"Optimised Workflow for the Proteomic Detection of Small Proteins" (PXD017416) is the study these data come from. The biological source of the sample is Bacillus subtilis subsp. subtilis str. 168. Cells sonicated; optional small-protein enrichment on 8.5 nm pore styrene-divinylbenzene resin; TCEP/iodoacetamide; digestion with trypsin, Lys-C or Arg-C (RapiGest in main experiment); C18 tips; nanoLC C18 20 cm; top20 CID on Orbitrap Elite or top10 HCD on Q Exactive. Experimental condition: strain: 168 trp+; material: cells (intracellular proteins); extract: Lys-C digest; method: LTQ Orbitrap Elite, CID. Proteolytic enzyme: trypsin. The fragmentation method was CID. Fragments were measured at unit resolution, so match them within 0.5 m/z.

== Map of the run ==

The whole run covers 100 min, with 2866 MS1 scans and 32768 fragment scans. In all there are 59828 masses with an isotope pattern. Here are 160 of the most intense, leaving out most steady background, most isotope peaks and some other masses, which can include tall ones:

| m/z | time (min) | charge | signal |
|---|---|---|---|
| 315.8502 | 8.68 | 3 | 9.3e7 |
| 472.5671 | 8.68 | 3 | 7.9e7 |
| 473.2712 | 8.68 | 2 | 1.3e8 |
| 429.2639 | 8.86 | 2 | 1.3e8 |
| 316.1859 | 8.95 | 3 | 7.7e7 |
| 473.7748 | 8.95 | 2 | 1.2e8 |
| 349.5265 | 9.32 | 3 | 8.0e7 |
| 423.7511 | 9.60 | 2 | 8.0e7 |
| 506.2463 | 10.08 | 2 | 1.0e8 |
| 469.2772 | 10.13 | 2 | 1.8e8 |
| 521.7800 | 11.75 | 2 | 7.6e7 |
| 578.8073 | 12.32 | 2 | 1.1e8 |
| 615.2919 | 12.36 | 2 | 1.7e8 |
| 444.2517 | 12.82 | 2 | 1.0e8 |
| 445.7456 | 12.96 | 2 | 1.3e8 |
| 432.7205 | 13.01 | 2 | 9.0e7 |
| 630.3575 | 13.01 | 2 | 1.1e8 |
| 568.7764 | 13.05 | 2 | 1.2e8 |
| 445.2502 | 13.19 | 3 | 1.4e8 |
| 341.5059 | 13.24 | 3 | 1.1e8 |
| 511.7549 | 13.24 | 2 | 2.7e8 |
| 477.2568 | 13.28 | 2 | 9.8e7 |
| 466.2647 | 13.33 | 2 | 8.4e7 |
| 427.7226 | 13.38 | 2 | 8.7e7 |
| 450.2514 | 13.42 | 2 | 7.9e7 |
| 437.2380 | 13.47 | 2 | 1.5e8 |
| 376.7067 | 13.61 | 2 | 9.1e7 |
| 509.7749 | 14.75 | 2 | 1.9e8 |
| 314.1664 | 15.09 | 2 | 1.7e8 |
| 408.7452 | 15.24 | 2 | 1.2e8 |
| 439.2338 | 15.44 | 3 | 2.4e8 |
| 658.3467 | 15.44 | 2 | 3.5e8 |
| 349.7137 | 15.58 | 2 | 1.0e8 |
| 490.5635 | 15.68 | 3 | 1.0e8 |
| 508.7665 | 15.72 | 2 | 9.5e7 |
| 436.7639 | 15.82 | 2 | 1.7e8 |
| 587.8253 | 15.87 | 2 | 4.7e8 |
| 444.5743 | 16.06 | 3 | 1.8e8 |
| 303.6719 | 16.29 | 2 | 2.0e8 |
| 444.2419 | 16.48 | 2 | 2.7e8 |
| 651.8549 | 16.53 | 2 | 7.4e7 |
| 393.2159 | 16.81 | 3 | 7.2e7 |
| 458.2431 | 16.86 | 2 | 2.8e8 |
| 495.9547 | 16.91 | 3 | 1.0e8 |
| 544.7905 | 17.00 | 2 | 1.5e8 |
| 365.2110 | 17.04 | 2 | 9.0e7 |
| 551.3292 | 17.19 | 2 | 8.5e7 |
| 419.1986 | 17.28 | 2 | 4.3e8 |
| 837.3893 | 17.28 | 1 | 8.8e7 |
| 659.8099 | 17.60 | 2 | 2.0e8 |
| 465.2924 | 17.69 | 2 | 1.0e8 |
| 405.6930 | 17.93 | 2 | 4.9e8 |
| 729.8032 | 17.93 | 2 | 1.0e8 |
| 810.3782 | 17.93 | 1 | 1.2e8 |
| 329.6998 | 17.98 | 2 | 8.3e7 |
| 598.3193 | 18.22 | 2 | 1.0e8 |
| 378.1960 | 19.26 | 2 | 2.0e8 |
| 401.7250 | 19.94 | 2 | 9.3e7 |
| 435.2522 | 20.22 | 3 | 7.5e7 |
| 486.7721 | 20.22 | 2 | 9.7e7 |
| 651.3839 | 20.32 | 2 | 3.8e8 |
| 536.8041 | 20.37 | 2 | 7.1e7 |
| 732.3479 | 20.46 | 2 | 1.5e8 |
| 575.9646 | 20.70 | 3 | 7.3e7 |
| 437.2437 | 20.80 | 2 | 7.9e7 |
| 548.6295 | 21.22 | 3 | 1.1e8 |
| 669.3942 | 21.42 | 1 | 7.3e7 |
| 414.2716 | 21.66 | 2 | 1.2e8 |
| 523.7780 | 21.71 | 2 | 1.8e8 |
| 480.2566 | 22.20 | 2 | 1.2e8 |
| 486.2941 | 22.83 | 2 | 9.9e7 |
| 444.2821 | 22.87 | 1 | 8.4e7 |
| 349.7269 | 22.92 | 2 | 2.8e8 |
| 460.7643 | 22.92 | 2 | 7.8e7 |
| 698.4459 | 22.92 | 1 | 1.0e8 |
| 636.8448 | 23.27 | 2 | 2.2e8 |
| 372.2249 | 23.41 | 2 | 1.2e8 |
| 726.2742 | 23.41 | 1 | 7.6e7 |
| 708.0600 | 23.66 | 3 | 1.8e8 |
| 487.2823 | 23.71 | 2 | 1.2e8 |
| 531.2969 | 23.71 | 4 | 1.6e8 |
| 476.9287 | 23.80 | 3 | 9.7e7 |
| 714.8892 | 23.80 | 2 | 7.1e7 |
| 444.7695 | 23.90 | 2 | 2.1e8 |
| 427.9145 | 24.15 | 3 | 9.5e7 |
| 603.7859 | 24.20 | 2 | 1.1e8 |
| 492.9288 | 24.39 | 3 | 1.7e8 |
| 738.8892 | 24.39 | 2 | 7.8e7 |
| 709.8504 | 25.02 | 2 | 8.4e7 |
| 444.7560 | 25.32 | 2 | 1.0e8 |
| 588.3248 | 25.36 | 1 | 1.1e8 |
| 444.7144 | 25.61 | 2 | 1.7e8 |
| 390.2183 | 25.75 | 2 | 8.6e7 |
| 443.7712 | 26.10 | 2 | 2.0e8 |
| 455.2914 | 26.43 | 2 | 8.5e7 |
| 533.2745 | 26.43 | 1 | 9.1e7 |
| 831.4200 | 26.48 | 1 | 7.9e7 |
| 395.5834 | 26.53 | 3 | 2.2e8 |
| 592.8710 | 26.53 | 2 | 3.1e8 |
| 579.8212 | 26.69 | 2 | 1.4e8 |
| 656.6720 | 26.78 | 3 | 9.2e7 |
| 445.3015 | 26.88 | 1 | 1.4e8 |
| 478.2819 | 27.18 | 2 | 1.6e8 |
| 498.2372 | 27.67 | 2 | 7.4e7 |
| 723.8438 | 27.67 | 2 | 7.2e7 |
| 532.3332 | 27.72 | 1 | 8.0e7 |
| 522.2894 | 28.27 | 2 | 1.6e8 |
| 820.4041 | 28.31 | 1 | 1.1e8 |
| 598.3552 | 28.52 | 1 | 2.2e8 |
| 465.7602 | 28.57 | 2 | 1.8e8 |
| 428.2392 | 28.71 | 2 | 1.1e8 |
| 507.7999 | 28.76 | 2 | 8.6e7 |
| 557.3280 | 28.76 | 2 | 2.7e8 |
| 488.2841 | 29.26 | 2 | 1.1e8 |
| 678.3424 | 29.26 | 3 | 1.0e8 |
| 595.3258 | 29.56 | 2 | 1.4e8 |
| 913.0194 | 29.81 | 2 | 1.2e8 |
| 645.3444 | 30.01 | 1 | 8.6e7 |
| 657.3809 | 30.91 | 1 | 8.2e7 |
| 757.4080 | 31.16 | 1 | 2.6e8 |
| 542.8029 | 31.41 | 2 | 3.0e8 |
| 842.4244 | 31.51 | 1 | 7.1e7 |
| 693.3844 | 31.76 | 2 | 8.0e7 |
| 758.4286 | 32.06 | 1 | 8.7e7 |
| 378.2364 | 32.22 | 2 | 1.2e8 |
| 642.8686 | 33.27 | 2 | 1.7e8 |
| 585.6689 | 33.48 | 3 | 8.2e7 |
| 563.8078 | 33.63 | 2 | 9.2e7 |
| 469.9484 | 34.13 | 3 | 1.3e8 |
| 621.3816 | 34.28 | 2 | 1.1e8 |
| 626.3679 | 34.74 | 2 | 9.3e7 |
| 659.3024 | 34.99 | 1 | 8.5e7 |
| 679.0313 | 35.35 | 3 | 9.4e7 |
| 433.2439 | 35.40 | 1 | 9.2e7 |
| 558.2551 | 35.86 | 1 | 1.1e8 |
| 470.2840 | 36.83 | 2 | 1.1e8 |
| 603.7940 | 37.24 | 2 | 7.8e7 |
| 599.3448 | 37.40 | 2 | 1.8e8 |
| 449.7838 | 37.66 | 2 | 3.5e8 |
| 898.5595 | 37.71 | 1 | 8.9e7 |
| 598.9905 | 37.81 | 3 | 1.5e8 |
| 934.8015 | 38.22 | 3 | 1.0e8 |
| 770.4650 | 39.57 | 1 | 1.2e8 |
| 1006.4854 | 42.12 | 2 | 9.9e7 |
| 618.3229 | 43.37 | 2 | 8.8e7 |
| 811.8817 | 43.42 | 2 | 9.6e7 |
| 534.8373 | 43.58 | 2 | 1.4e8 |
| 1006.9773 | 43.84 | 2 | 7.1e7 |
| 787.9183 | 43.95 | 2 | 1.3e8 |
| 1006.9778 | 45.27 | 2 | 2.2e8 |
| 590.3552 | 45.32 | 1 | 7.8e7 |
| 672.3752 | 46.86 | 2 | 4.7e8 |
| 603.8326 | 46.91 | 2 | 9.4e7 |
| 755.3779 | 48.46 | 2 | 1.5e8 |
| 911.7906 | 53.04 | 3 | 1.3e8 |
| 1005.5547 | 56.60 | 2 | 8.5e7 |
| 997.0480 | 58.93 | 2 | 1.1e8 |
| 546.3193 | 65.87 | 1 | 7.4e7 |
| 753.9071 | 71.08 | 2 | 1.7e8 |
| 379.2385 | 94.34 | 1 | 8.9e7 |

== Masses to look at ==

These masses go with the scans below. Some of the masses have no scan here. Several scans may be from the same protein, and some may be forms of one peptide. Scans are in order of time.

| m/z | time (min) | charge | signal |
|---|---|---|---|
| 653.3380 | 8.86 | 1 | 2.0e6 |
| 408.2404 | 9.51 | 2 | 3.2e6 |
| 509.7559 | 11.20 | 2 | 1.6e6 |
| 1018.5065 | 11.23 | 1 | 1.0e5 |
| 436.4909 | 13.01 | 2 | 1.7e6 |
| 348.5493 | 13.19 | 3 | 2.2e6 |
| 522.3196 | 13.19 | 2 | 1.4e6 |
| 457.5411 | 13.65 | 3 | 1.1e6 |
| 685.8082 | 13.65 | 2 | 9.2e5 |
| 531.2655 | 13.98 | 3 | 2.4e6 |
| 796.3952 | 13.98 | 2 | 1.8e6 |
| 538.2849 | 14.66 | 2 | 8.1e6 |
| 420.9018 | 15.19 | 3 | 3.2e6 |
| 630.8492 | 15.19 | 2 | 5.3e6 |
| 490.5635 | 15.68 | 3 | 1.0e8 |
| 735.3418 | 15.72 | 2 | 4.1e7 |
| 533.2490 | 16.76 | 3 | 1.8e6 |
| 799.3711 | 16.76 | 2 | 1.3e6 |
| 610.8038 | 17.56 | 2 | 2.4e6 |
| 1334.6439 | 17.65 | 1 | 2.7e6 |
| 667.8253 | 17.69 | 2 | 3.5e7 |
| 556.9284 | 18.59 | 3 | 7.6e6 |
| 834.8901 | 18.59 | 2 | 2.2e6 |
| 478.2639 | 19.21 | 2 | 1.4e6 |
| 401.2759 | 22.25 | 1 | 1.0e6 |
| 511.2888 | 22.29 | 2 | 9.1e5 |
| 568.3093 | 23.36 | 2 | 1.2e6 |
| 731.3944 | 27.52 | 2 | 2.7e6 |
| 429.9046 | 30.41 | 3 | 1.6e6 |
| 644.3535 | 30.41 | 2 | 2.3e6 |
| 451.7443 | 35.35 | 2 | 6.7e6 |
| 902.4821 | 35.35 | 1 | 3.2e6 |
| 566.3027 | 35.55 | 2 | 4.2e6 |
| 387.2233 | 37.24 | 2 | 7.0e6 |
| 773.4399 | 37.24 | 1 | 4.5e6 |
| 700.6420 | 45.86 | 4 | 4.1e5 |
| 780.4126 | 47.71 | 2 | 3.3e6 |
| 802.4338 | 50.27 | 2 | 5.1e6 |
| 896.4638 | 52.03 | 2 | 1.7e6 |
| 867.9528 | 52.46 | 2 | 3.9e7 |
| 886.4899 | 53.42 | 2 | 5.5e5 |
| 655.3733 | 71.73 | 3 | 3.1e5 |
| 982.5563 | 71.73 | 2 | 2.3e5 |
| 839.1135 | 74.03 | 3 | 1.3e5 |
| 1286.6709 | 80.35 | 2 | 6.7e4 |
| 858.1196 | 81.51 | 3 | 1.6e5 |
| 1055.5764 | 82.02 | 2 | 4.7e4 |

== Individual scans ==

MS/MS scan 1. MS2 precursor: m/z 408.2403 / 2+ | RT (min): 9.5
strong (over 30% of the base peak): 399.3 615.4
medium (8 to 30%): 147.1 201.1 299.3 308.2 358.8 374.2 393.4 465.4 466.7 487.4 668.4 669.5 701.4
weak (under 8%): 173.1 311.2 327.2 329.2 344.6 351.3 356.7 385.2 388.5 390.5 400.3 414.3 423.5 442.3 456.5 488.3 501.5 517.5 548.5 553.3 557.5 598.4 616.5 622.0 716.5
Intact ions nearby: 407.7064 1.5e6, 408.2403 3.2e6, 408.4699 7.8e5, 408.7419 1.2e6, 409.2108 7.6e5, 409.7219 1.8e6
First choice: VTQIRAQ
Conf.: 99%
Source protein: Chaperonin GroEL (groEL, P28598)
Fragment annotation: 399.3 [parent-18^2], 615.4 [y5], 487.4 [y4], 308.2 [y5^2], 201.1 [b2 or y2-17], 374.2 [y3], 358.8 [y6^2], 669.5 [b6], 147.1 [y1], 488.3 [y4 M+1], 173.1 [a2], 598.4 [b5], 311.2 [b3-18], 442.3 [b4], 716.5 [y6], 616.5 [y5 M+1], 414.3 [a4], 329.2 [b3]

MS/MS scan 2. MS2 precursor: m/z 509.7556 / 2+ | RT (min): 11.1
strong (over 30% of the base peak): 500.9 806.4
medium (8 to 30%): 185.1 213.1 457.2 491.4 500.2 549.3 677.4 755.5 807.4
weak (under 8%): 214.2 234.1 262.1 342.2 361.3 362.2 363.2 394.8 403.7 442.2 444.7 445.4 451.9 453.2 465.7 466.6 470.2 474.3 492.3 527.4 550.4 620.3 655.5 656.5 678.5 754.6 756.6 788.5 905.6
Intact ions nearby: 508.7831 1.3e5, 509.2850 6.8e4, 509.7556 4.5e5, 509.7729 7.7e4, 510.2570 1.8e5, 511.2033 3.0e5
First choice: IVEGAGETDK
Conf.: 99%
Source protein: Chaperonin GroEL (groEL, P28598)
Fragment annotation: 806.4 [y8], 500.9 [parent-18^2], 807.4 [y8 M+1], 677.4 [y7], 213.1 [b2], 185.1 [a2], 549.3 [y5], 656.5 [b7], 342.2 [b3], 678.5 [y7 M+1], 620.3 [y6], 470.2 [b5], 788.5 [y8-18], 262.1 [y2], 905.6 [y9], 363.2 [y3], 527.4 [b6], 474.3 [y4-18], 550.4 [y5 M+1]

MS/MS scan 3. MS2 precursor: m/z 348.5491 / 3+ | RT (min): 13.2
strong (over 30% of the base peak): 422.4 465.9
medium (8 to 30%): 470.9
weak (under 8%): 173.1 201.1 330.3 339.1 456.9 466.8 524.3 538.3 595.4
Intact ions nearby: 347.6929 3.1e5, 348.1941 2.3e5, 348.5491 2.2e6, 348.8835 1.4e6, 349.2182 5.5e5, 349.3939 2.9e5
First choice: ISARVTQIR
Conf.: 90%
Source protein: Chaperonin GroEL (groEL, P28598)
Fragment annotation: 465.9 [y8^2], 422.4 [y7^2], 201.1 [b2], 173.1 [a2], 456.9 [y8-18^2]

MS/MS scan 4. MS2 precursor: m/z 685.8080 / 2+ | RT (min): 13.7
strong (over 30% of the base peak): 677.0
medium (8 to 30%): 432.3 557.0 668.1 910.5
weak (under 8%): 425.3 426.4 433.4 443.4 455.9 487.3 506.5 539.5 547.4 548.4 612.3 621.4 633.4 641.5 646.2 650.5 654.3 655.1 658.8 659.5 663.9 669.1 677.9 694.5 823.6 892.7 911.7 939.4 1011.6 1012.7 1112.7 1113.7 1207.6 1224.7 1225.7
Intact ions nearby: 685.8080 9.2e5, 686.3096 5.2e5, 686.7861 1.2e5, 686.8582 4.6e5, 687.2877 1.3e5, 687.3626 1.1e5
First choice: EETTSEFDREK
Conf.: 99%
Source protein: Chaperonin GroEL (groEL, P28598)
Fragment annotation: 677.0 [parent-18^2], 557.0 [y9^2], 432.3 [y3], 910.5 [y7], 694.5 [y5], 621.4 [y10^2], 823.6 [y6], 939.4 [b8], 547.4 [y4], 1011.6 [y8], 659.5 [b6-18], 911.7 [y7 M+1], 443.4 [b4-18], 455.9 [y7^2], 1112.7 [y9], 506.5 [y8^2], 1113.7 [y9 M+1], 1012.7 [y8 M+1], 1207.6 [b10-17]

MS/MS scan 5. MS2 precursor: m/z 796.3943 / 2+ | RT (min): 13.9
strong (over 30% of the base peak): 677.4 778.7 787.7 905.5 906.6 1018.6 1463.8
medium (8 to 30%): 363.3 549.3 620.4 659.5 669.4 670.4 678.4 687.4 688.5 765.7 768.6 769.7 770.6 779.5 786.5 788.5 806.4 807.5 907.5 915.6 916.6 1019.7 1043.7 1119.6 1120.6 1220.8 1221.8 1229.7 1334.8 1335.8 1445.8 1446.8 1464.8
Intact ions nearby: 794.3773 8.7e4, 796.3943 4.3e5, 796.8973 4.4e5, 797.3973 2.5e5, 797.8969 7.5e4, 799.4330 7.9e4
Against scan 2, this peptide measures about 573.28 Da heavier. The peaks in common include that scan's y3, y5, y6, y7, y8 and y9. Shifted by that mass: that scan's b2 to 786.5 (b7 here), b3 to 915.6 (b8 here), b5 to 1043.7 (b10 here), b7 to 1229.7 (b12 here).
First choice: KENTTIVEGAGETDK
Conf.: 99%
Source protein: Chaperonin GroEL (groEL, P28598)
Fragment annotation: 905.5 [y9], 787.7 [parent-18^2], 677.4 [y7], 1018.6 [y10], 906.6 [y9 M+1], 1463.8 [y14], 1119.6 [y11], 687.4 [b6], 1019.7 [y10 M+1], 786.5 [b7], 915.6 [b8], 1334.8 [y13], 678.4 [y7 M+1], 806.4 [y8], 1464.8 [y14 M+1], 1445.8 [b14], 1335.8 [y13 M+1], 549.3 [y5], 1120.6 [y11 M+1], 1220.8 [y12], 1229.7 [b12], 1446.8 [b14 M+1], 768.6 [b7-18], 363.3 [y3], 1043.7 [b10], 670.4 [b6-17], 1221.8 [y12 M+1], 916.6 [b8 M+1], 669.4 [b6-18], 807.5 [y8 M+1], 659.5 [a6], 688.5 [b6 M+1], 620.4 [y6]

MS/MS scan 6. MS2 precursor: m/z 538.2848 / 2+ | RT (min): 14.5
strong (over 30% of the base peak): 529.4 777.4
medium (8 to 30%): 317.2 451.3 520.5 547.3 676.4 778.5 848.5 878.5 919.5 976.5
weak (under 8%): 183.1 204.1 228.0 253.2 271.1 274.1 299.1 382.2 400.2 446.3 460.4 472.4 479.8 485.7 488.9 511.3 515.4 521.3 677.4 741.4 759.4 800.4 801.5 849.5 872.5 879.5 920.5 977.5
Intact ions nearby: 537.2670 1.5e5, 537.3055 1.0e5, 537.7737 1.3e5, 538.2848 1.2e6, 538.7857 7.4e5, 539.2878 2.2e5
First choice: none found

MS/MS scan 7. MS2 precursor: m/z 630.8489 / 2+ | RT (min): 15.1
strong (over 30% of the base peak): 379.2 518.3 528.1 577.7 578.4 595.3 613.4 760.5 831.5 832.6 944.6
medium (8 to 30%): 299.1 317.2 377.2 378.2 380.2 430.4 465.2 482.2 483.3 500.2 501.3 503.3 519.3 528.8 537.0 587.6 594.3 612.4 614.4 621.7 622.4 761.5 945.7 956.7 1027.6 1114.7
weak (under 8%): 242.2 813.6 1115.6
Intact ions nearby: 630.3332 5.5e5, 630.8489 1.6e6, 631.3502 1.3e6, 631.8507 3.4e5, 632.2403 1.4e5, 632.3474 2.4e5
First choice: STQIAQ[Deamidated]LGRASK
Conf.: 98%
Source protein: Chaperonin GroEL (groEL, P28598)
Fragment annotation: 831.5 [y8], 760.5 [y7], 518.3 [y5], 944.6 [y9], 832.6 [y8 M+1], 537.0 [y10^2], 500.2 [y5-18], 621.7 [parent-18^2], 612.4 [b6-18], 299.1 [b3-18], 317.2 [b3], 587.6 [y11^2], 945.7 [y9 M+1], 519.3 [y5 M+1], 1114.7 [b11], 761.5 [y7 M+1], 430.4 [b4], 1027.6 [b10], 956.7 [b9], 1115.6 [b11 M+1], 813.6 [y8-18]

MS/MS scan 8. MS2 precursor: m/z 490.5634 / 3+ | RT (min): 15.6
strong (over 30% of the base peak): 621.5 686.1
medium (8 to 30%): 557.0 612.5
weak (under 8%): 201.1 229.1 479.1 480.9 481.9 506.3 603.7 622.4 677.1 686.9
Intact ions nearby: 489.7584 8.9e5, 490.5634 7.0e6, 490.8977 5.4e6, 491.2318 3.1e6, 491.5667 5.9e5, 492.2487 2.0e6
First choice: VEETTSEFDREK
Conf.: 90%
Source protein: Chaperonin GroEL (groEL, P28598)
Fragment annotation: 621.5 [y10^2], 686.1 [y11^2], 612.5 [y10-18^2], 557.0 [y9^2], 229.1 [b2], 201.1 [a2]

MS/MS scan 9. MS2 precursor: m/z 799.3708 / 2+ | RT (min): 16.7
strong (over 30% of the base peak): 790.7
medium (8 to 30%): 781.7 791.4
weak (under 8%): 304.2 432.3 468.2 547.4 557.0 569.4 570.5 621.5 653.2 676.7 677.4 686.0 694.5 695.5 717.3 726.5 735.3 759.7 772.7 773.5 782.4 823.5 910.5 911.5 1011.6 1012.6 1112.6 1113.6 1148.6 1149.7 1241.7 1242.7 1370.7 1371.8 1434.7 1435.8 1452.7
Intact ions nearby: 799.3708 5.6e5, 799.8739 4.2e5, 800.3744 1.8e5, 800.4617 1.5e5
Compared with scan 8, this peptide measures about 128.06 Da heavier. Shared peaks include scan 8's y9^2, y10^2 and y11^2.
First choice: QVEETTSEFDREK
Conf.: 99%
Source protein: Chaperonin GroEL (groEL, P28598)
Fragment annotation: 790.7 [parent-18^2], 432.3 [y3], 686.0 [y11^2], 694.5 [y5], 910.5 [y7], 1011.6 [y8], 621.5 [y10^2], 557.0 [y9^2], 1112.6 [y9], 1370.7 [y11], 570.5 [b5-17], 1113.6 [y9 M+1], 1241.7 [y10], 1148.6 [b10-18], 1012.6 [y8 M+1], 911.5 [y7 M+1], 1371.8 [y11 M+1], 547.4 [y4], 695.5 [y5 M+1], 1242.7 [y10 M+1]

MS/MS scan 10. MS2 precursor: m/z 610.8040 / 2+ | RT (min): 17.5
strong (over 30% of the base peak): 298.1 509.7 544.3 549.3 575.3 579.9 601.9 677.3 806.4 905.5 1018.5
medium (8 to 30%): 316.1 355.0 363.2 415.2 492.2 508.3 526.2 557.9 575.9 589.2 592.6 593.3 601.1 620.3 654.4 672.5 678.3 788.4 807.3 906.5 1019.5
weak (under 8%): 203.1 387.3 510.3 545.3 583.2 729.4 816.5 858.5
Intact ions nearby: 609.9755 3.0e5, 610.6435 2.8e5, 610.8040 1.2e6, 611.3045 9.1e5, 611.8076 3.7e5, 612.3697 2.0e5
Relative to scan 2, the neutral mass is about 202.10 Da heavier. Recurring here: that scan's y3, y5, y6, y7, y8 and y9. Moved by the same mass: scan 2's b2 to 415.2 (b4 here), b3 to 544.3 (b5 here), b5 to 672.5 (b7 here), b6 to 729.4 (b8 here), b7 to 858.5 (b9 here).
First choice: TTIVEGAGETDK
Conf.: 99%
Source protein: Chaperonin GroEL (groEL, P28598)
Fragment annotation: 677.3 [y7], 806.4 [y8], 905.5 [y9], 1018.5 [y10], 601.9 [parent-18^2], 549.3 [y5], 509.7 [y10^2], 298.1 [b3-18], 544.3 [b5], 526.2 [b5-18], 807.3 [y8 M+1], 906.5 [y9 M+1], 678.3 [y7 M+1], 415.2 [b4], 620.3 [y6], 492.2 [y4], 363.2 [y3], 316.1 [b3], 654.4 [b7-18], 672.5 [b7], 1019.5 [y10 M+1], 583.2 [b6-18], 387.3 [a4], 858.5 [b9], 203.1 [b2], 729.4 [b8], 545.3 [b5 M+1]

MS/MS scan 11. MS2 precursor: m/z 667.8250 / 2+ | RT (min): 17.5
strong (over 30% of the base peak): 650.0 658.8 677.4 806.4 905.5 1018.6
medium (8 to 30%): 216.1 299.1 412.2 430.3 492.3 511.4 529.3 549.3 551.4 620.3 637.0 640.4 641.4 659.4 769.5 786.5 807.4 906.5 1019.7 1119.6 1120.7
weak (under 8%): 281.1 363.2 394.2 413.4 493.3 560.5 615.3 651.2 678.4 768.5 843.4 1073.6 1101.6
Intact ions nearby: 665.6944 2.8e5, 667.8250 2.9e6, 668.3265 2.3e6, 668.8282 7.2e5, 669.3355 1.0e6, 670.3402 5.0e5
Compared with scan 10, this peptide measures about 114.04 Da heavier. Recurring here: that scan's y3, y4, y5, y6, y7, y8, y9 and y10. Moved by the same mass: that scan's b3 to 430.3 (b4 here), b4 to 529.3 (b5 here), b7 to 786.5 (b8 here), b8 to 843.4 (b9 here).
First choice: NTTIVEGAGETDK
Conf.: 99%
Source protein: Chaperonin GroEL (groEL, P28598)
Fragment annotation: 905.5 [y9], 806.4 [y8], 658.8 [parent-18^2], 677.4 [y7], 1018.6 [y10], 549.3 [y5], 412.2 [b4-18], 1119.6 [y11], 640.4 [b6-18], 906.5 [y9 M+1], 299.1 [b3-18], 529.3 [b5], 786.5 [b8], 551.4 [y11-18^2], 1019.7 [y10 M+1], 511.4 [b5-18], 430.3 [b4], 807.4 [y8 M+1], 769.5 [b8-17], 620.3 [y6], 1120.7 [y11 M+1], 492.3 [y4], 216.1 [b2], 678.4 [y7 M+1], 768.5 [b8-18], 560.5 [y11^2], 363.2 [y3], 843.4 [b9], 1101.6 [y11-18], 1073.6 [b11]

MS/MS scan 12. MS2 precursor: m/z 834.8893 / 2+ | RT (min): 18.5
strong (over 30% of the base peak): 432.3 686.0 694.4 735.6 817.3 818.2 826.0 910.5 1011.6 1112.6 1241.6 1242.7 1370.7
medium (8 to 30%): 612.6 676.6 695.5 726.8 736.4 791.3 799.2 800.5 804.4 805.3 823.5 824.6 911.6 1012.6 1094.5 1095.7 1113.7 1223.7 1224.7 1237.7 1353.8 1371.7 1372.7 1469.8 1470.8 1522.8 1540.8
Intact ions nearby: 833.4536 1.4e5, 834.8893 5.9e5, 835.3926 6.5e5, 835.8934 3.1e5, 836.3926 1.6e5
Against scan 9, the neutral mass is about 71.04 Da heavier. Recurring here: scan 9's y3, y5, y7, y8, y9, y10, y11 and y11^2.
First choice: AQVEETTSEFDREK
Conf.: 99%
Source protein: Chaperonin GroEL (groEL, P28598)
Fragment annotation: 735.6 [y12^2], 1112.6 [y9], 910.5 [y7], 826.0 [parent-18^2], 1011.6 [y8], 1370.7 [y11], 1241.6 [y10], 432.3 [y3], 1242.7 [y10 M+1], 686.0 [y11^2], 694.4 [y5], 1113.7 [y9 M+1], 1469.8 [y12], 1012.6 [y8 M+1], 1371.7 [y11 M+1], 911.6 [y7 M+1], 823.5 [y6], 695.5 [y5 M+1], 1470.8 [y12 M+1], 1522.8 [b13], 1237.7 [b11], 1094.5 [y9-18 or a10], 824.6 [y6 M+1], 612.6 [y10-18^2]

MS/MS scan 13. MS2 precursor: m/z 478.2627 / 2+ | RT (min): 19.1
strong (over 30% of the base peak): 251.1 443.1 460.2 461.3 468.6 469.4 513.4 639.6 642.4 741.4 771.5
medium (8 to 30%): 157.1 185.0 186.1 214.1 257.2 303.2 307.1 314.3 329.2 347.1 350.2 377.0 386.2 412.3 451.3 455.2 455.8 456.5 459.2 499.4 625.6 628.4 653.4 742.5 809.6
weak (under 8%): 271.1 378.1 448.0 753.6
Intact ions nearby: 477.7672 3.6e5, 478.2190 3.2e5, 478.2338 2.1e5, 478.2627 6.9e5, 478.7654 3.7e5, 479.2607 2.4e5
First choice: ALEEPIRQ
Conf.: 99%
Source protein: Chaperonin GroEL (groEL, P28598)
Fragment annotation: 513.4 [y4], 771.5 [y6], 443.1 [y7^2 or b4], 469.4 [parent-18^2], 642.4 [y5], 386.2 [y6^2], 185.0 [b2], 303.2 [y2], 809.6 [b7], 157.1 [a2], 257.2 [y4^2], 314.3 [b3], 653.4 [b6], 753.6 [y6-18]

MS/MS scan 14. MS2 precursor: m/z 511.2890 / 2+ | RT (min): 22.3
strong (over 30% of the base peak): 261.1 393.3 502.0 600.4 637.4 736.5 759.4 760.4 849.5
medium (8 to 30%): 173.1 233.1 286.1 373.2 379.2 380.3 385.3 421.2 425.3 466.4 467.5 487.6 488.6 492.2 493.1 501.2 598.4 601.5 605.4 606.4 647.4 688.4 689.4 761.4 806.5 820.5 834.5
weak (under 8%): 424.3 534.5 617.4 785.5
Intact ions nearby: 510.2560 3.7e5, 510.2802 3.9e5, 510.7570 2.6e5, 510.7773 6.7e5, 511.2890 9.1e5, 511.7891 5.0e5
First choice: TALVNVYNK
Conf.: 99%
Source protein: Chaperonin GroEL (groEL, P28598)
Fragment annotation: 849.5 [y7], 637.4 [y5], 502.0 [parent-18^2], 736.5 [y6], 261.1 [y2], 598.4 [b6], 173.1 [b2], 425.3 [y7^2], 286.1 [b3], 385.3 [b4], 424.3 [y3]

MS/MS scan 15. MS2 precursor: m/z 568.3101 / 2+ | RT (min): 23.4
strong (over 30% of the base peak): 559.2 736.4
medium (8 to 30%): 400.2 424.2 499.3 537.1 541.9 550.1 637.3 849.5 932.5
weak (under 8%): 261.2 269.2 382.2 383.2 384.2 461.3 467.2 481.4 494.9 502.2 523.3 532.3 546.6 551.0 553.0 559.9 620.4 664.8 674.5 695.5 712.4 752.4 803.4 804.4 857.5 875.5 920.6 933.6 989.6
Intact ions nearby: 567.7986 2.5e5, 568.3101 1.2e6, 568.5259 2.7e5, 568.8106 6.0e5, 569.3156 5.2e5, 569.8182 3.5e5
Compared with scan 14, this peptide measures about 114.04 Da heavier. Shared peaks include scan 14's y2, y3, y5, y6 and y7. Moved by the same mass: scan 14's b3 to 400.2 (b5 here), b4 to 499.3 (b6 here), b6 to 712.4 (b8 here).
First choice: GGTALVNVYNK
Conf.: 99%
Source protein: Chaperonin GroEL (groEL, P28598)
Fragment annotation: 559.2 [parent-18^2], 736.4 [y6], 637.3 [y5], 849.5 [y7], 424.2 [y3], 499.3 [b6], 400.2 [b5], 382.2 [b5-18], 481.4 [b6-18], 875.5 [b9], 261.2 [y2], 523.3 [y4], 712.4 [b8], 920.6 [y8], 695.5 [b8-17], 989.6 [b10], 857.5 [b9-18], 269.2 [b4-18], 620.4 [y5-17]

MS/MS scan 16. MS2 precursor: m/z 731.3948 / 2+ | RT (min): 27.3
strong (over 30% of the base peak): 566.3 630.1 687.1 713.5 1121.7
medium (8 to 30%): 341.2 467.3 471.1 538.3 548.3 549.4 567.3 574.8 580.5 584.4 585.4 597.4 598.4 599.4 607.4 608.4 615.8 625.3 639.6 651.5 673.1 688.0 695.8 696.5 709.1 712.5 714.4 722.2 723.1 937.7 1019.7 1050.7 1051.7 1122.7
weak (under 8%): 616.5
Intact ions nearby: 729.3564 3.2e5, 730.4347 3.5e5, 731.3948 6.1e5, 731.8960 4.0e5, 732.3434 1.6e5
First choice: ALEEPIRQIAHNA
Conf.: 99%
Source protein: Chaperonin GroEL (groEL, P28598)
Fragment annotation: 687.1 [b12^2 or y12-18^2], 630.1 [b11^2], 1121.7 [b10], 1050.7 [b9], 1122.7 [b10 M+1], 1019.7 [y9], 639.6 [y11^2], 341.2 [y3], 1051.7 [b9 M+1], 937.7 [b8], 574.8 [y10^2]

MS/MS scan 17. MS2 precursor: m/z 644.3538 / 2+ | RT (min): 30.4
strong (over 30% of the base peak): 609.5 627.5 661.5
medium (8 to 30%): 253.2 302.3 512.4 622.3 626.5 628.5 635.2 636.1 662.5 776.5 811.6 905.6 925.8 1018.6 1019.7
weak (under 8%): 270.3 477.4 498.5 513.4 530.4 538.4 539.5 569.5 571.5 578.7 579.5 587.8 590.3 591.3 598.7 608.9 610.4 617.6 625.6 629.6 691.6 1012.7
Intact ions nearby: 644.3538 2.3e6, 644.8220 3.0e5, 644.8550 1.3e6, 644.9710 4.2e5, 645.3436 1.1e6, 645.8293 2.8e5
First choice: LRIEDALNSTR
Conf.: 99%
Source protein: Chaperonin GroEL (groEL, P28598)
Fragment annotation: 627.5 [b5], 661.5 [y6], 609.5 [b5-18], 1018.6 [y9], 635.2 [parent-18^2], 776.5 [y7], 628.5 [b5 M+1], 662.5 [y6 M+1], 905.6 [y8], 512.4 [b4], 253.2 [b2-17], 1019.7 [y9 M+1], 925.8 [b8], 811.6 [b7], 590.3 [y5], 513.4 [b4 M+1], 1012.7 [b9], 270.3 [b2], 477.4 [y4], 587.8 [y10^2]

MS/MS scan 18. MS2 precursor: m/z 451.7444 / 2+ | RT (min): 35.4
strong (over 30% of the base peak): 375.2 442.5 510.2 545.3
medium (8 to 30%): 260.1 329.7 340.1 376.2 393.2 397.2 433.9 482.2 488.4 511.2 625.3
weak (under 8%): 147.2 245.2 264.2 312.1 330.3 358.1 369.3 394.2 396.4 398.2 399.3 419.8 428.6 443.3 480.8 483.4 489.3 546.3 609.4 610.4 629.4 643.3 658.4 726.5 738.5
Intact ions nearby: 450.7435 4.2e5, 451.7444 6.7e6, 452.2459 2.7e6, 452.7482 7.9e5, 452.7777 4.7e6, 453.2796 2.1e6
First choice: EDLGLDLK
Conf.: 99%
Source protein: Chaperonin GroEL (groEL, P28598)
Fragment annotation: 375.2 [y3], 510.2 [b5-18], 545.3 [y5], 442.5 [parent-18^2], 397.2 [b4-18], 260.1 [y2], 376.2 [y3 M+1], 625.3 [b6-18], 340.1 [b3-18], 329.7 [y6^2], 511.2 [b5-18 M+1], 488.4 [y4], 546.3 [y5 M+1], 658.4 [y6], 358.1 [b3], 643.3 [b6], 738.5 [b7-18], 245.2 [b2], 147.2 [y1], 489.3 [y4 M+1]

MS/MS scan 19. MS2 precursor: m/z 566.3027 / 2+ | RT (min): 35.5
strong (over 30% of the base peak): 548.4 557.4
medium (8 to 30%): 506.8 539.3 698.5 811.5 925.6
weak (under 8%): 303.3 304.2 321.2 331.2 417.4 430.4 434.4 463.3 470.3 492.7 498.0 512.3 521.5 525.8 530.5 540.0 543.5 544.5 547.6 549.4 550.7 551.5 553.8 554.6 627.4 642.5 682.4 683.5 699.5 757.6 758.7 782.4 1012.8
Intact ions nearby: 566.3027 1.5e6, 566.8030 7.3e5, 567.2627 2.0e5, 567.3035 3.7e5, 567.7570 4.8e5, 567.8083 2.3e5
Relative to scan 17, the neutral mass is about 156.10 Da lighter. The peaks in common include scan 17's b4, b5, b7 and b8. Shifted by that mass: that scan's y4 to 321.2 (y3 here), y5 to 434.4 (y4 here).
First choice: LRIEDALNST
Conf.: 99%
Source protein: Chaperonin GroEL (groEL, P28598)
Fragment annotation: 557.4 [parent-18^2], 506.8 [b9^2], 811.5 [b7], 925.6 [b8], 698.5 [b6], 627.4 [b5], 512.3 [b4], 321.2 [y3], 304.2 [y3-17], 417.4 [y4-17], 303.3 [y3-18], 434.4 [y4], 699.5 [b6 M+1]

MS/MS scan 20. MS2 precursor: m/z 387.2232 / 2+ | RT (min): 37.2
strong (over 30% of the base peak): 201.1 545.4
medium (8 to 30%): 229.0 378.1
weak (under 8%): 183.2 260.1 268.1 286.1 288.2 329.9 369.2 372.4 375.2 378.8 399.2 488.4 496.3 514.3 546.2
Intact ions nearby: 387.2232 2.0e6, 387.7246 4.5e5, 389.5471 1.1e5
Against scan 18, this peptide measures about 129.04 Da lighter. The peaks in common include that scan's y2, y3, y4 and y5. Shifted by that mass: scan 18's b3 to 229.0 (b2 here), b6 to 514.3 (b5 here).
First choice: DLGLDLK
Conf.: 99%
Source protein: Chaperonin GroEL (groEL, P28598)
Fragment annotation: 545.4 [y5], 201.1 [a2], 229.0 [b2], 378.1 [parent-18^2], 260.1 [y2], 546.2 [y5 M+1], 375.2 [y3], 514.3 [b5], 488.4 [y4], 286.1 [b3], 399.2 [b4], 268.1 [b3-18]

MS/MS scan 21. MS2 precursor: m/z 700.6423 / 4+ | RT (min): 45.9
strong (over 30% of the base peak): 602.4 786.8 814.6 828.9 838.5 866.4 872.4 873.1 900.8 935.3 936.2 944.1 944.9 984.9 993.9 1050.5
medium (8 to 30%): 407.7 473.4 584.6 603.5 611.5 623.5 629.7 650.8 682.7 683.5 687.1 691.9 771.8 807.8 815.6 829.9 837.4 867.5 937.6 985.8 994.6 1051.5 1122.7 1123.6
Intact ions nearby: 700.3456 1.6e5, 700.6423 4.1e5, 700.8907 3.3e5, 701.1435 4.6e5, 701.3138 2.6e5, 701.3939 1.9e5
First choice: no reliable match

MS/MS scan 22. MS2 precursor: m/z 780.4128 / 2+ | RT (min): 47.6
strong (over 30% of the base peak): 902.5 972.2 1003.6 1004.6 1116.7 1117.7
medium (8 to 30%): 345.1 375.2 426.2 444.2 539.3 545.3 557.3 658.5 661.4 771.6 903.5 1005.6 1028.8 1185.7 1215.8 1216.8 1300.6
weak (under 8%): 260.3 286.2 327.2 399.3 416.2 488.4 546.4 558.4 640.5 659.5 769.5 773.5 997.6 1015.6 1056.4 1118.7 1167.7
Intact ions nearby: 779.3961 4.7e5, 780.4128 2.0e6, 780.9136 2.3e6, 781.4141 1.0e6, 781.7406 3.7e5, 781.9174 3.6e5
Against scan 18, this peptide measures about 657.34 Da heavier. The peaks in common include scan 18's y2, y3, y4 and y5. Shifted by that mass: scan 18's b3 to 1015.6 (b10 here), b6 to 1300.6 (b13 here).
First choice: TGGEVITEDLGLDLK
Conf.: 99%
Source protein: Chaperonin GroEL (groEL, P28598)
Fragment annotation: 1003.6 [y9], 1116.7 [y10], 1004.6 [y9 M+1], 1117.7 [y10 M+1], 902.5 [y8], 444.2 [b5], 557.3 [b6], 545.3 [y5], 1215.8 [y11], 658.5 [y6 or b7], 903.5 [y8 M+1], 345.1 [b4], 539.3 [b6-18], 426.2 [b5-18], 1185.7 [b12], 771.6 [parent-18^2], 1216.8 [y11 M+1], 375.2 [y3], 1300.6 [b13], 1015.6 [b10], 416.2 [a5], 1167.7 [b12-18], 769.5 [b8-18], 260.3 [y2], 488.4 [y4], 773.5 [y7], 997.6 [b10-18], 558.4 [b6 M+1], 546.4 [y5 M+1], 327.2 [b4-18]

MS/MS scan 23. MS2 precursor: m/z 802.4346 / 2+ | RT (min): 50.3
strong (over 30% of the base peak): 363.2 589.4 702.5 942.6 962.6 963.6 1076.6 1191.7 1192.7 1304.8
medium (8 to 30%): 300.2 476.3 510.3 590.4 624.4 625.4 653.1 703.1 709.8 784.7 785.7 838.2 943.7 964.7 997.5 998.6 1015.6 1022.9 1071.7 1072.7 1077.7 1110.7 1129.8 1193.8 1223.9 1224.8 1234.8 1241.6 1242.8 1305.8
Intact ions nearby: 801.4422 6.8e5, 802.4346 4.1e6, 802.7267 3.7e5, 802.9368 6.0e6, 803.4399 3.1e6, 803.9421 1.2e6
First choice: EAVLDNPYILITDK
Conf.: 99%
Source protein: Chaperonin GroEL (groEL, P28598)
Fragment annotation: 962.6 [y8], 1076.6 [y9], 1191.7 [y10], 1304.8 [y11], 963.6 [y8 M+1], 702.5 [y6], 1192.7 [y10 M+1], 589.4 [y5], 363.2 [y3], 1305.8 [y11 M+1], 1077.7 [y9 M+1], 476.3 [y4], 653.1 [y11^2], 1241.6 [b11], 1015.6 [b9], 590.4 [y5 M+1], 625.4 [b6-17], 510.3 [b5-18], 997.5 [b9-18], 300.2 [b3], 624.4 [b6-18]

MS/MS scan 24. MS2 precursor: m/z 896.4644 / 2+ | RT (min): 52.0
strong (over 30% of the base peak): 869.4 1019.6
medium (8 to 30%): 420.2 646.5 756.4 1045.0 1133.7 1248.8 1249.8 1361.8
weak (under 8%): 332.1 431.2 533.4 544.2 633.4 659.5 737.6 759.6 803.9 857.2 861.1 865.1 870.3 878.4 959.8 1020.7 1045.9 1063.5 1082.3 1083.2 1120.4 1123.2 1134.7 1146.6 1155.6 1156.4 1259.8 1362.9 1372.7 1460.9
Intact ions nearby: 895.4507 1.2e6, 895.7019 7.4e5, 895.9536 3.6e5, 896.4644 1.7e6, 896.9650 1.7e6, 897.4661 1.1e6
First choice: MEAVLDNPYILITD[Carbamidomethyl]K
Conf.: 70%
Competing matches: another sequence or form (30%)
Source protein: Chaperonin GroEL (groEL, P28598), if the peptide is right
Fragment annotation: 1019.6 [y8], 1361.8 [y11], 1248.8 [y10], 1133.7 [y9], 646.5 [y5], 420.2 [y3], 1249.8 [y10 M+1], 756.4 [b7-17], 332.1 [b3], 1020.7 [y8 M+1], 533.4 [y4], 1372.7 [b12], 1259.8 [b11], 659.5 [b6], 1362.9 [y11 M+1], 1460.9 [y12], 1146.6 [b10], 1134.7 [y9 M+1], 759.6 [y6], 544.2 [b5], 431.2 [b4]

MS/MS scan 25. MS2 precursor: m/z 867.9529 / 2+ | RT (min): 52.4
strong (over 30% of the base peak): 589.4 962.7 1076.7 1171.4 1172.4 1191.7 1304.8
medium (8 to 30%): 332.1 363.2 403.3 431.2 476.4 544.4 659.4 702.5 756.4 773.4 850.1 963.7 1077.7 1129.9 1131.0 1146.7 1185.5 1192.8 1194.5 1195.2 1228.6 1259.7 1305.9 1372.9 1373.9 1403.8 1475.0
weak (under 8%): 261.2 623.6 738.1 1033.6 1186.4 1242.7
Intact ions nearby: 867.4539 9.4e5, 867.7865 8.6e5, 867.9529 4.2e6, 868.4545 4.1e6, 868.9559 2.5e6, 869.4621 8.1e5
Relative to scan 23, this peptide measures about 131.04 Da heavier. Shared peaks include that scan's y3, y4, y5, y6, y8, y9, y10 and y11. Shifted by that mass: scan 23's b3 to 431.2 (b4 here), b9 to 1146.7 (b10 here), b11 to 1372.9 (b12 here).
First choice: MEAVLDNPYILITDK
Conf.: 99%
Source protein: Chaperonin GroEL (groEL, P28598)
Fragment annotation: 1304.8 [y11], 1191.7 [y10], 962.7 [y8], 1076.7 [y9], 589.4 [y5], 1305.9 [y11 M+1], 332.1 [b3], 756.4 [b7-17], 1259.7 [b11], 1192.8 [y10 M+1], 476.4 [y4], 1372.9 [b12], 1077.7 [y9 M+1], 963.7 [y8 M+1], 1403.8 [y12], 363.2 [y3], 702.5 [y6], 431.2 [b4], 1146.7 [b10], 1475.0 [y13], 659.4 [b6], 544.4 [b5], 1373.9 [b12 M+1], 403.3 [a4], 773.4 [b7], 1033.6 [b9], 1242.7 [b11-17], 261.2 [b2], 738.1 [y13^2]

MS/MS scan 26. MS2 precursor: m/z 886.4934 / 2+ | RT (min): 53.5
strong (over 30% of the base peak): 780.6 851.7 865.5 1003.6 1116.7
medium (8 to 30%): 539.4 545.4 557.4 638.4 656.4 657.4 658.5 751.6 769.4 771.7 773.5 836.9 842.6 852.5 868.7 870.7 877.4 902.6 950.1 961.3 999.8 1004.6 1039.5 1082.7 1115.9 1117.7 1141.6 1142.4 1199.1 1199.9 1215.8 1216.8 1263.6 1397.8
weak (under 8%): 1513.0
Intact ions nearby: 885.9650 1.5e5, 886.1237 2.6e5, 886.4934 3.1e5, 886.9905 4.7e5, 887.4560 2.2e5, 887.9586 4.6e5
Compared with scan 22, the neutral mass is about 212.16 Da heavier. Recurring here: scan 22's y5, y7, y8, y9, y10 and y11. Moved by the same mass: that scan's b4 to 557.4 (b6 here), b5 to 656.4 (b7 here), b6 to 769.4 (b8 here), b12 to 1397.8 (b14 here), b13 to 1513.0 (b15 here).
First choice: VLTGGEVITEDLGLDLK
Conf.: 99%
Source protein: Chaperonin GroEL (groEL, P28598)
Fragment annotation: 1003.6 [y9], 1116.7 [y10], 780.6 [y15^2], 1215.8 [y11], 1004.6 [y9 M+1], 773.5 [y7], 842.6 [a9], 1117.7 [y10 M+1], 769.4 [b8], 656.4 [b7], 877.4 [parent-18^2], 902.6 [y8], 638.4 [b7-18], 1216.8 [y11 M+1], 751.6 [b8-18], 545.4 [y5], 658.5 [y6], 539.4 [b6-18], 557.4 [b6], 870.7 [b9], 1397.8 [b14], 657.4 [b7 M+1], 1513.0 [b15]

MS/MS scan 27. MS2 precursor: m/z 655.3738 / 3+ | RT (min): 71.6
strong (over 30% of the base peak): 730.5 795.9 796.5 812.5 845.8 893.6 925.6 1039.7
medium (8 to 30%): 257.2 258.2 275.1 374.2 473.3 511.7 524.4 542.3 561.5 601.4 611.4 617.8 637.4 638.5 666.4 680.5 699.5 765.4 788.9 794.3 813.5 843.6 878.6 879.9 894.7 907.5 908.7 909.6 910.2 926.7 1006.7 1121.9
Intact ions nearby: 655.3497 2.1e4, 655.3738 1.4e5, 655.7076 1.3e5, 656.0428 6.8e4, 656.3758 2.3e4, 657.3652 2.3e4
First choice: ITNIQEILPVLEQVVQQ
Conf.: 99%
Source protein: Chaperonin GroEL (groEL, P28598)
Fragment annotation: 795.9 [b14^2], 925.6 [b8], 812.5 [b7], 845.8 [b15^2], 1039.7 [y9], 730.5 [y6], 601.4 [y5], 561.5 [b10^2], 926.7 [b8 M+1], 374.2 [y3], 843.6 [y7], 257.2 [y2-18], 699.5 [b6], 275.1 [y2], 813.5 [b7 M+1], 473.3 [y4]

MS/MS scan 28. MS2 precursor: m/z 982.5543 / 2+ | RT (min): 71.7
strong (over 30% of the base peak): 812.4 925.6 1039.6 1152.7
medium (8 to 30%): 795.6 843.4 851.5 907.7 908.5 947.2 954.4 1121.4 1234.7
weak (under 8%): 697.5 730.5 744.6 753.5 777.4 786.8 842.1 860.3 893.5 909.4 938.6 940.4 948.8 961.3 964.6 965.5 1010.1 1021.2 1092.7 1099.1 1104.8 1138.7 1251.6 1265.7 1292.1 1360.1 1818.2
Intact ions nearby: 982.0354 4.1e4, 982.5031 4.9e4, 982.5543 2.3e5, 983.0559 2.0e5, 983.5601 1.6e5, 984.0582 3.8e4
Same neutral mass as scan 27, at another charge and at about the same time. The peaks in common include scan 27's b7, b8, y6, y7 and y9.
First choice: ITNIQEILPVLEQVVQQ
Conf.: 90%
Source protein: Chaperonin GroEL (groEL, P28598)
Fragment annotation: 1039.6 [y9], 1152.7 [y10], 925.6 [b8], 812.4 [b7], 843.4 [y7], 1234.7 [b11], 795.6 [b7-17], 1265.7 [y11], 730.5 [y6], 1818.2 [b16]

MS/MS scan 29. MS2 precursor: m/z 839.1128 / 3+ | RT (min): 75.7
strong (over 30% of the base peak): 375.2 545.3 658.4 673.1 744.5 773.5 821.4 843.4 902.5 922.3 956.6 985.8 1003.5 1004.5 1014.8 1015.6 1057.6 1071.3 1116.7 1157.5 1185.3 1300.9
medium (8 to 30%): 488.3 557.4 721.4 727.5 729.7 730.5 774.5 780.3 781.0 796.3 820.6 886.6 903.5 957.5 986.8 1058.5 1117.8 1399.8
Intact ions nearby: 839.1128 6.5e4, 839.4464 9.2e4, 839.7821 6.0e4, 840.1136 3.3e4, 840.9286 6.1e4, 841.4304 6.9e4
Compared with scan 26, this peptide measures about 743.34 Da heavier. The peaks in common include scan 26's y5, y6, y7, y8, y9, y10 and y15^2. Moved by the same mass: that scan's b7 to 1399.8 (b14 here).
First choice: AMLEDIAVLTGGEVITEDLGLDLK
Conf.: 99%
Source protein: Chaperonin GroEL (groEL, P28598)
Fragment annotation: 1071.3 [b21^2], 1003.5 [y9], 956.6 [b9], 902.5 [y8], 1116.7 [y10], 545.3 [y5], 773.5 [y7], 1014.8 [b20^2], 1057.6 [b10], 1185.3 [b23^2], 375.2 [y3], 744.5 [b7], 1004.5 [y9 M+1], 985.8 [b19^2], 843.4 [b8], 1157.5 [y22^2], 673.1 [y12^2], 658.4 [y6], 922.3 [y18^2], 780.3 [y15^2], 1117.8 [y10 M+1], 488.3 [y4], 729.7 [y14^2], 721.4 [y14-17^2 or y14-18^2], 957.5 [b9 M+1], 1399.8 [b14], 1058.5 [b10 M+1], 903.5 [y8 M+1], 886.6 [y17^2], 774.5 [y7 M+1]

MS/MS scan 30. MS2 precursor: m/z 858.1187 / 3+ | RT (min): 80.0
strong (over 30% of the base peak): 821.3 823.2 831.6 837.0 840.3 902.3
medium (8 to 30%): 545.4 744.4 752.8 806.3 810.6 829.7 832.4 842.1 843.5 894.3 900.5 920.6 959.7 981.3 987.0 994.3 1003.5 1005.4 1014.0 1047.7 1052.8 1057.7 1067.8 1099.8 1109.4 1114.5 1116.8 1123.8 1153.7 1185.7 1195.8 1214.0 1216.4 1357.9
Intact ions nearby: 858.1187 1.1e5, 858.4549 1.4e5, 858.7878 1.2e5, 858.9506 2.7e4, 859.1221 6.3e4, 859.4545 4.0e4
First choice: AMLEDIAVLTGGE[Carbamidomethyl]VITEDLGLDLK
Conf.: 20%
Competing matches: AMLE[Carbamidomethyl]DIAVLTGGEVITEDLGLDLK (5%); AMLED[Carbamidomethyl]IAVLTGGEVITEDLGLDLK (5%); another sequence or form (70%)
Source protein: Chaperonin GroEL (groEL, P28598), if the peptide is right
Fragment annotation (top candidate): 902.3 [y8], 843.5 [b8], 1099.8 [b21^2], 1057.7 [b10], 1153.7 [b12-18], 1116.8 [y10], 1003.5 [y9], 900.5 [b17^2], 1185.7 [y22^2], 1114.5 [b11], 1357.9 [b13], 1214.0 [b23^2], 744.4 [b7], 545.4 [y5]

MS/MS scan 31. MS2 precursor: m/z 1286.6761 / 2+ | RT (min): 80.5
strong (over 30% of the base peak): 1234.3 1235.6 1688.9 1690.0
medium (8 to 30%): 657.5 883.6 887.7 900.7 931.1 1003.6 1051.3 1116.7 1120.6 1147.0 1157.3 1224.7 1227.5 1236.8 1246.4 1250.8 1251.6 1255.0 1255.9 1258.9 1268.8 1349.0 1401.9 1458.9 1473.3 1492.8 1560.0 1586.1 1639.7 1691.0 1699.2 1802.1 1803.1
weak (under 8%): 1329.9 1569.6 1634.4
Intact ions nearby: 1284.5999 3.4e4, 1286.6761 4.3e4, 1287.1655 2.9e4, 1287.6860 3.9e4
First choice: no peptide assigned

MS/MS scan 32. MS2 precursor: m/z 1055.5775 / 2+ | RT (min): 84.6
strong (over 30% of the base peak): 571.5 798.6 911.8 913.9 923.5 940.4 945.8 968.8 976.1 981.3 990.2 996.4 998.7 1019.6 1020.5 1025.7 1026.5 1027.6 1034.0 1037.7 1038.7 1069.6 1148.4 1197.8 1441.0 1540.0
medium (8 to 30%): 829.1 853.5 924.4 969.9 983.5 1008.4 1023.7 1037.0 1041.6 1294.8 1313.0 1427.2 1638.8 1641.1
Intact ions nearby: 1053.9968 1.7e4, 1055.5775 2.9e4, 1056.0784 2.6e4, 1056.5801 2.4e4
First choice: VAAVEAEGDAQTGINIVLRAL
Conf.: 99%
Source protein: Chaperonin GroEL (groEL, P28598)
Fragment annotation: 798.6 [y7], 571.5 [y5], 968.8 [y9], 1540.0 [b16], 990.2 [b20^2], 1441.0 [y14], 911.8 [y8], 1197.8 [y11], 1313.0 [b14], 1294.8 [b14-18], 969.9 [y9 M+1], 1638.8 [b17], 1641.1 [y16], 1041.6 [b11], 1023.7 [b11-18]

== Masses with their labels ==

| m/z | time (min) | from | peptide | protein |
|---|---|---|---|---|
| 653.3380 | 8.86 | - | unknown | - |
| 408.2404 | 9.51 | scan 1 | VTQIRAQ | groEL |
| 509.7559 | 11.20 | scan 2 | IVEGAGETDK | groEL |
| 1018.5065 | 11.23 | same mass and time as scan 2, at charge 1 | IVEGAGETDK | groEL |
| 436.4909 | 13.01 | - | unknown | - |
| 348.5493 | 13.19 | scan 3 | ISARVTQIR | groEL |
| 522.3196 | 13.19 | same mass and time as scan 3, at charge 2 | ISARVTQIR | groEL |
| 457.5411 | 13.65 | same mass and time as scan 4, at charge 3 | EETTSEFDREK | groEL |
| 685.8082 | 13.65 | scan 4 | EETTSEFDREK | groEL |
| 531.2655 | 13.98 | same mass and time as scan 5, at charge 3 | KENTTIVEGAGETDK | groEL |
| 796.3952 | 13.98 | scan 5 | KENTTIVEGAGETDK | groEL |
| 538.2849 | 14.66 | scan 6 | unknown | - |
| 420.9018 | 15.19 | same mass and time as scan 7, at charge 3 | STQIAQ[Deamidated]LGRASK | groEL |
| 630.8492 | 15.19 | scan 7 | STQIAQ[Deamidated]LGRASK | groEL |
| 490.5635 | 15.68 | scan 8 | VEETTSEFDREK | groEL |
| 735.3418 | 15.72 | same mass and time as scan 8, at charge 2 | VEETTSEFDREK | groEL |
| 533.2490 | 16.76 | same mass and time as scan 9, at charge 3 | QVEETTSEFDREK | groEL |
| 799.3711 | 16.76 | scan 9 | QVEETTSEFDREK | groEL |
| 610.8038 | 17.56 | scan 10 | TTIVEGAGETDK | groEL |
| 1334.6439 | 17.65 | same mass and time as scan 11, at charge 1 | NTTIVEGAGETDK | groEL |
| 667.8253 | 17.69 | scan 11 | NTTIVEGAGETDK | groEL |
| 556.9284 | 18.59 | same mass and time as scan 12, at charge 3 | AQVEETTSEFDREK | groEL |
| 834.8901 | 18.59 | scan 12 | AQVEETTSEFDREK | groEL |
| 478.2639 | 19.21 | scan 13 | ALEEPIRQ | groEL |
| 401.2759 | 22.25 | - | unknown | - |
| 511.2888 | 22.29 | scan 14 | TALVNVYNK | groEL |
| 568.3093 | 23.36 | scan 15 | GGTALVNVYNK | groEL |
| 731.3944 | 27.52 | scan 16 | ALEEPIRQIAHNA | groEL |
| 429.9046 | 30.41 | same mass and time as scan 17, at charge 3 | LRIEDALNSTR | groEL |
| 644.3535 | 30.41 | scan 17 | LRIEDALNSTR | groEL |
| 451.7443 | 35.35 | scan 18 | EDLGLDLK | groEL |
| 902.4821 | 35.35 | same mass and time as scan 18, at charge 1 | EDLGLDLK | groEL |
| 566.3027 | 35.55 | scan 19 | LRIEDALNST | groEL |
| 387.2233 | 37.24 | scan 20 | DLGLDLK | groEL |
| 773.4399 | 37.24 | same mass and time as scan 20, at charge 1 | DLGLDLK | groEL |
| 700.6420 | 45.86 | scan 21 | unknown | - |
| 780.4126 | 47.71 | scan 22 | TGGEVITEDLGLDLK | groEL |
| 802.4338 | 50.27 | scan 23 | EAVLDNPYILITDK | groEL |
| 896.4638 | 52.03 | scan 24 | MEAVLDNPYILITD[Carbamidomethyl]K (uncertain) | groEL, if the peptide is right |
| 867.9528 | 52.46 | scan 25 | MEAVLDNPYILITDK | groEL |
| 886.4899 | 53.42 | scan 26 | VLTGGEVITEDLGLDLK | groEL |
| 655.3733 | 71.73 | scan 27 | ITNIQEILPVLEQVVQQ | groEL |
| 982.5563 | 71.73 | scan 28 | ITNIQEILPVLEQVVQQ | groEL |
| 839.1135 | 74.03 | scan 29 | AMLEDIAVLTGGEVITEDLGLDLK | groEL |
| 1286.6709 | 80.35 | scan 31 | unknown | - |
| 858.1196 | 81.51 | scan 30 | AMLEDIAVLTGGE[Carbamidomethyl]VITEDLGLDLK (only a guess) | groEL, if the peptide is right |
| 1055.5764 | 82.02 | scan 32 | VAAVEAEGDAQTGINIVLRAL | groEL |

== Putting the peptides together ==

- Scans 1, 2, 3, 4, 5, 7, 8, 9, 10, 11, 12, 13, 14, 15, 16, 17, 18, 19, 20, 22, 23, 25, 26, 27, 28, 29 and 32: 26 peptides of Chaperonin GroEL (groEL, P28598). These scans cover residues 209-223, 225-241, 285-320, 325-362, 392-402 and 413-455 of its 544 residues. Scans 24 and 30 may belong here too.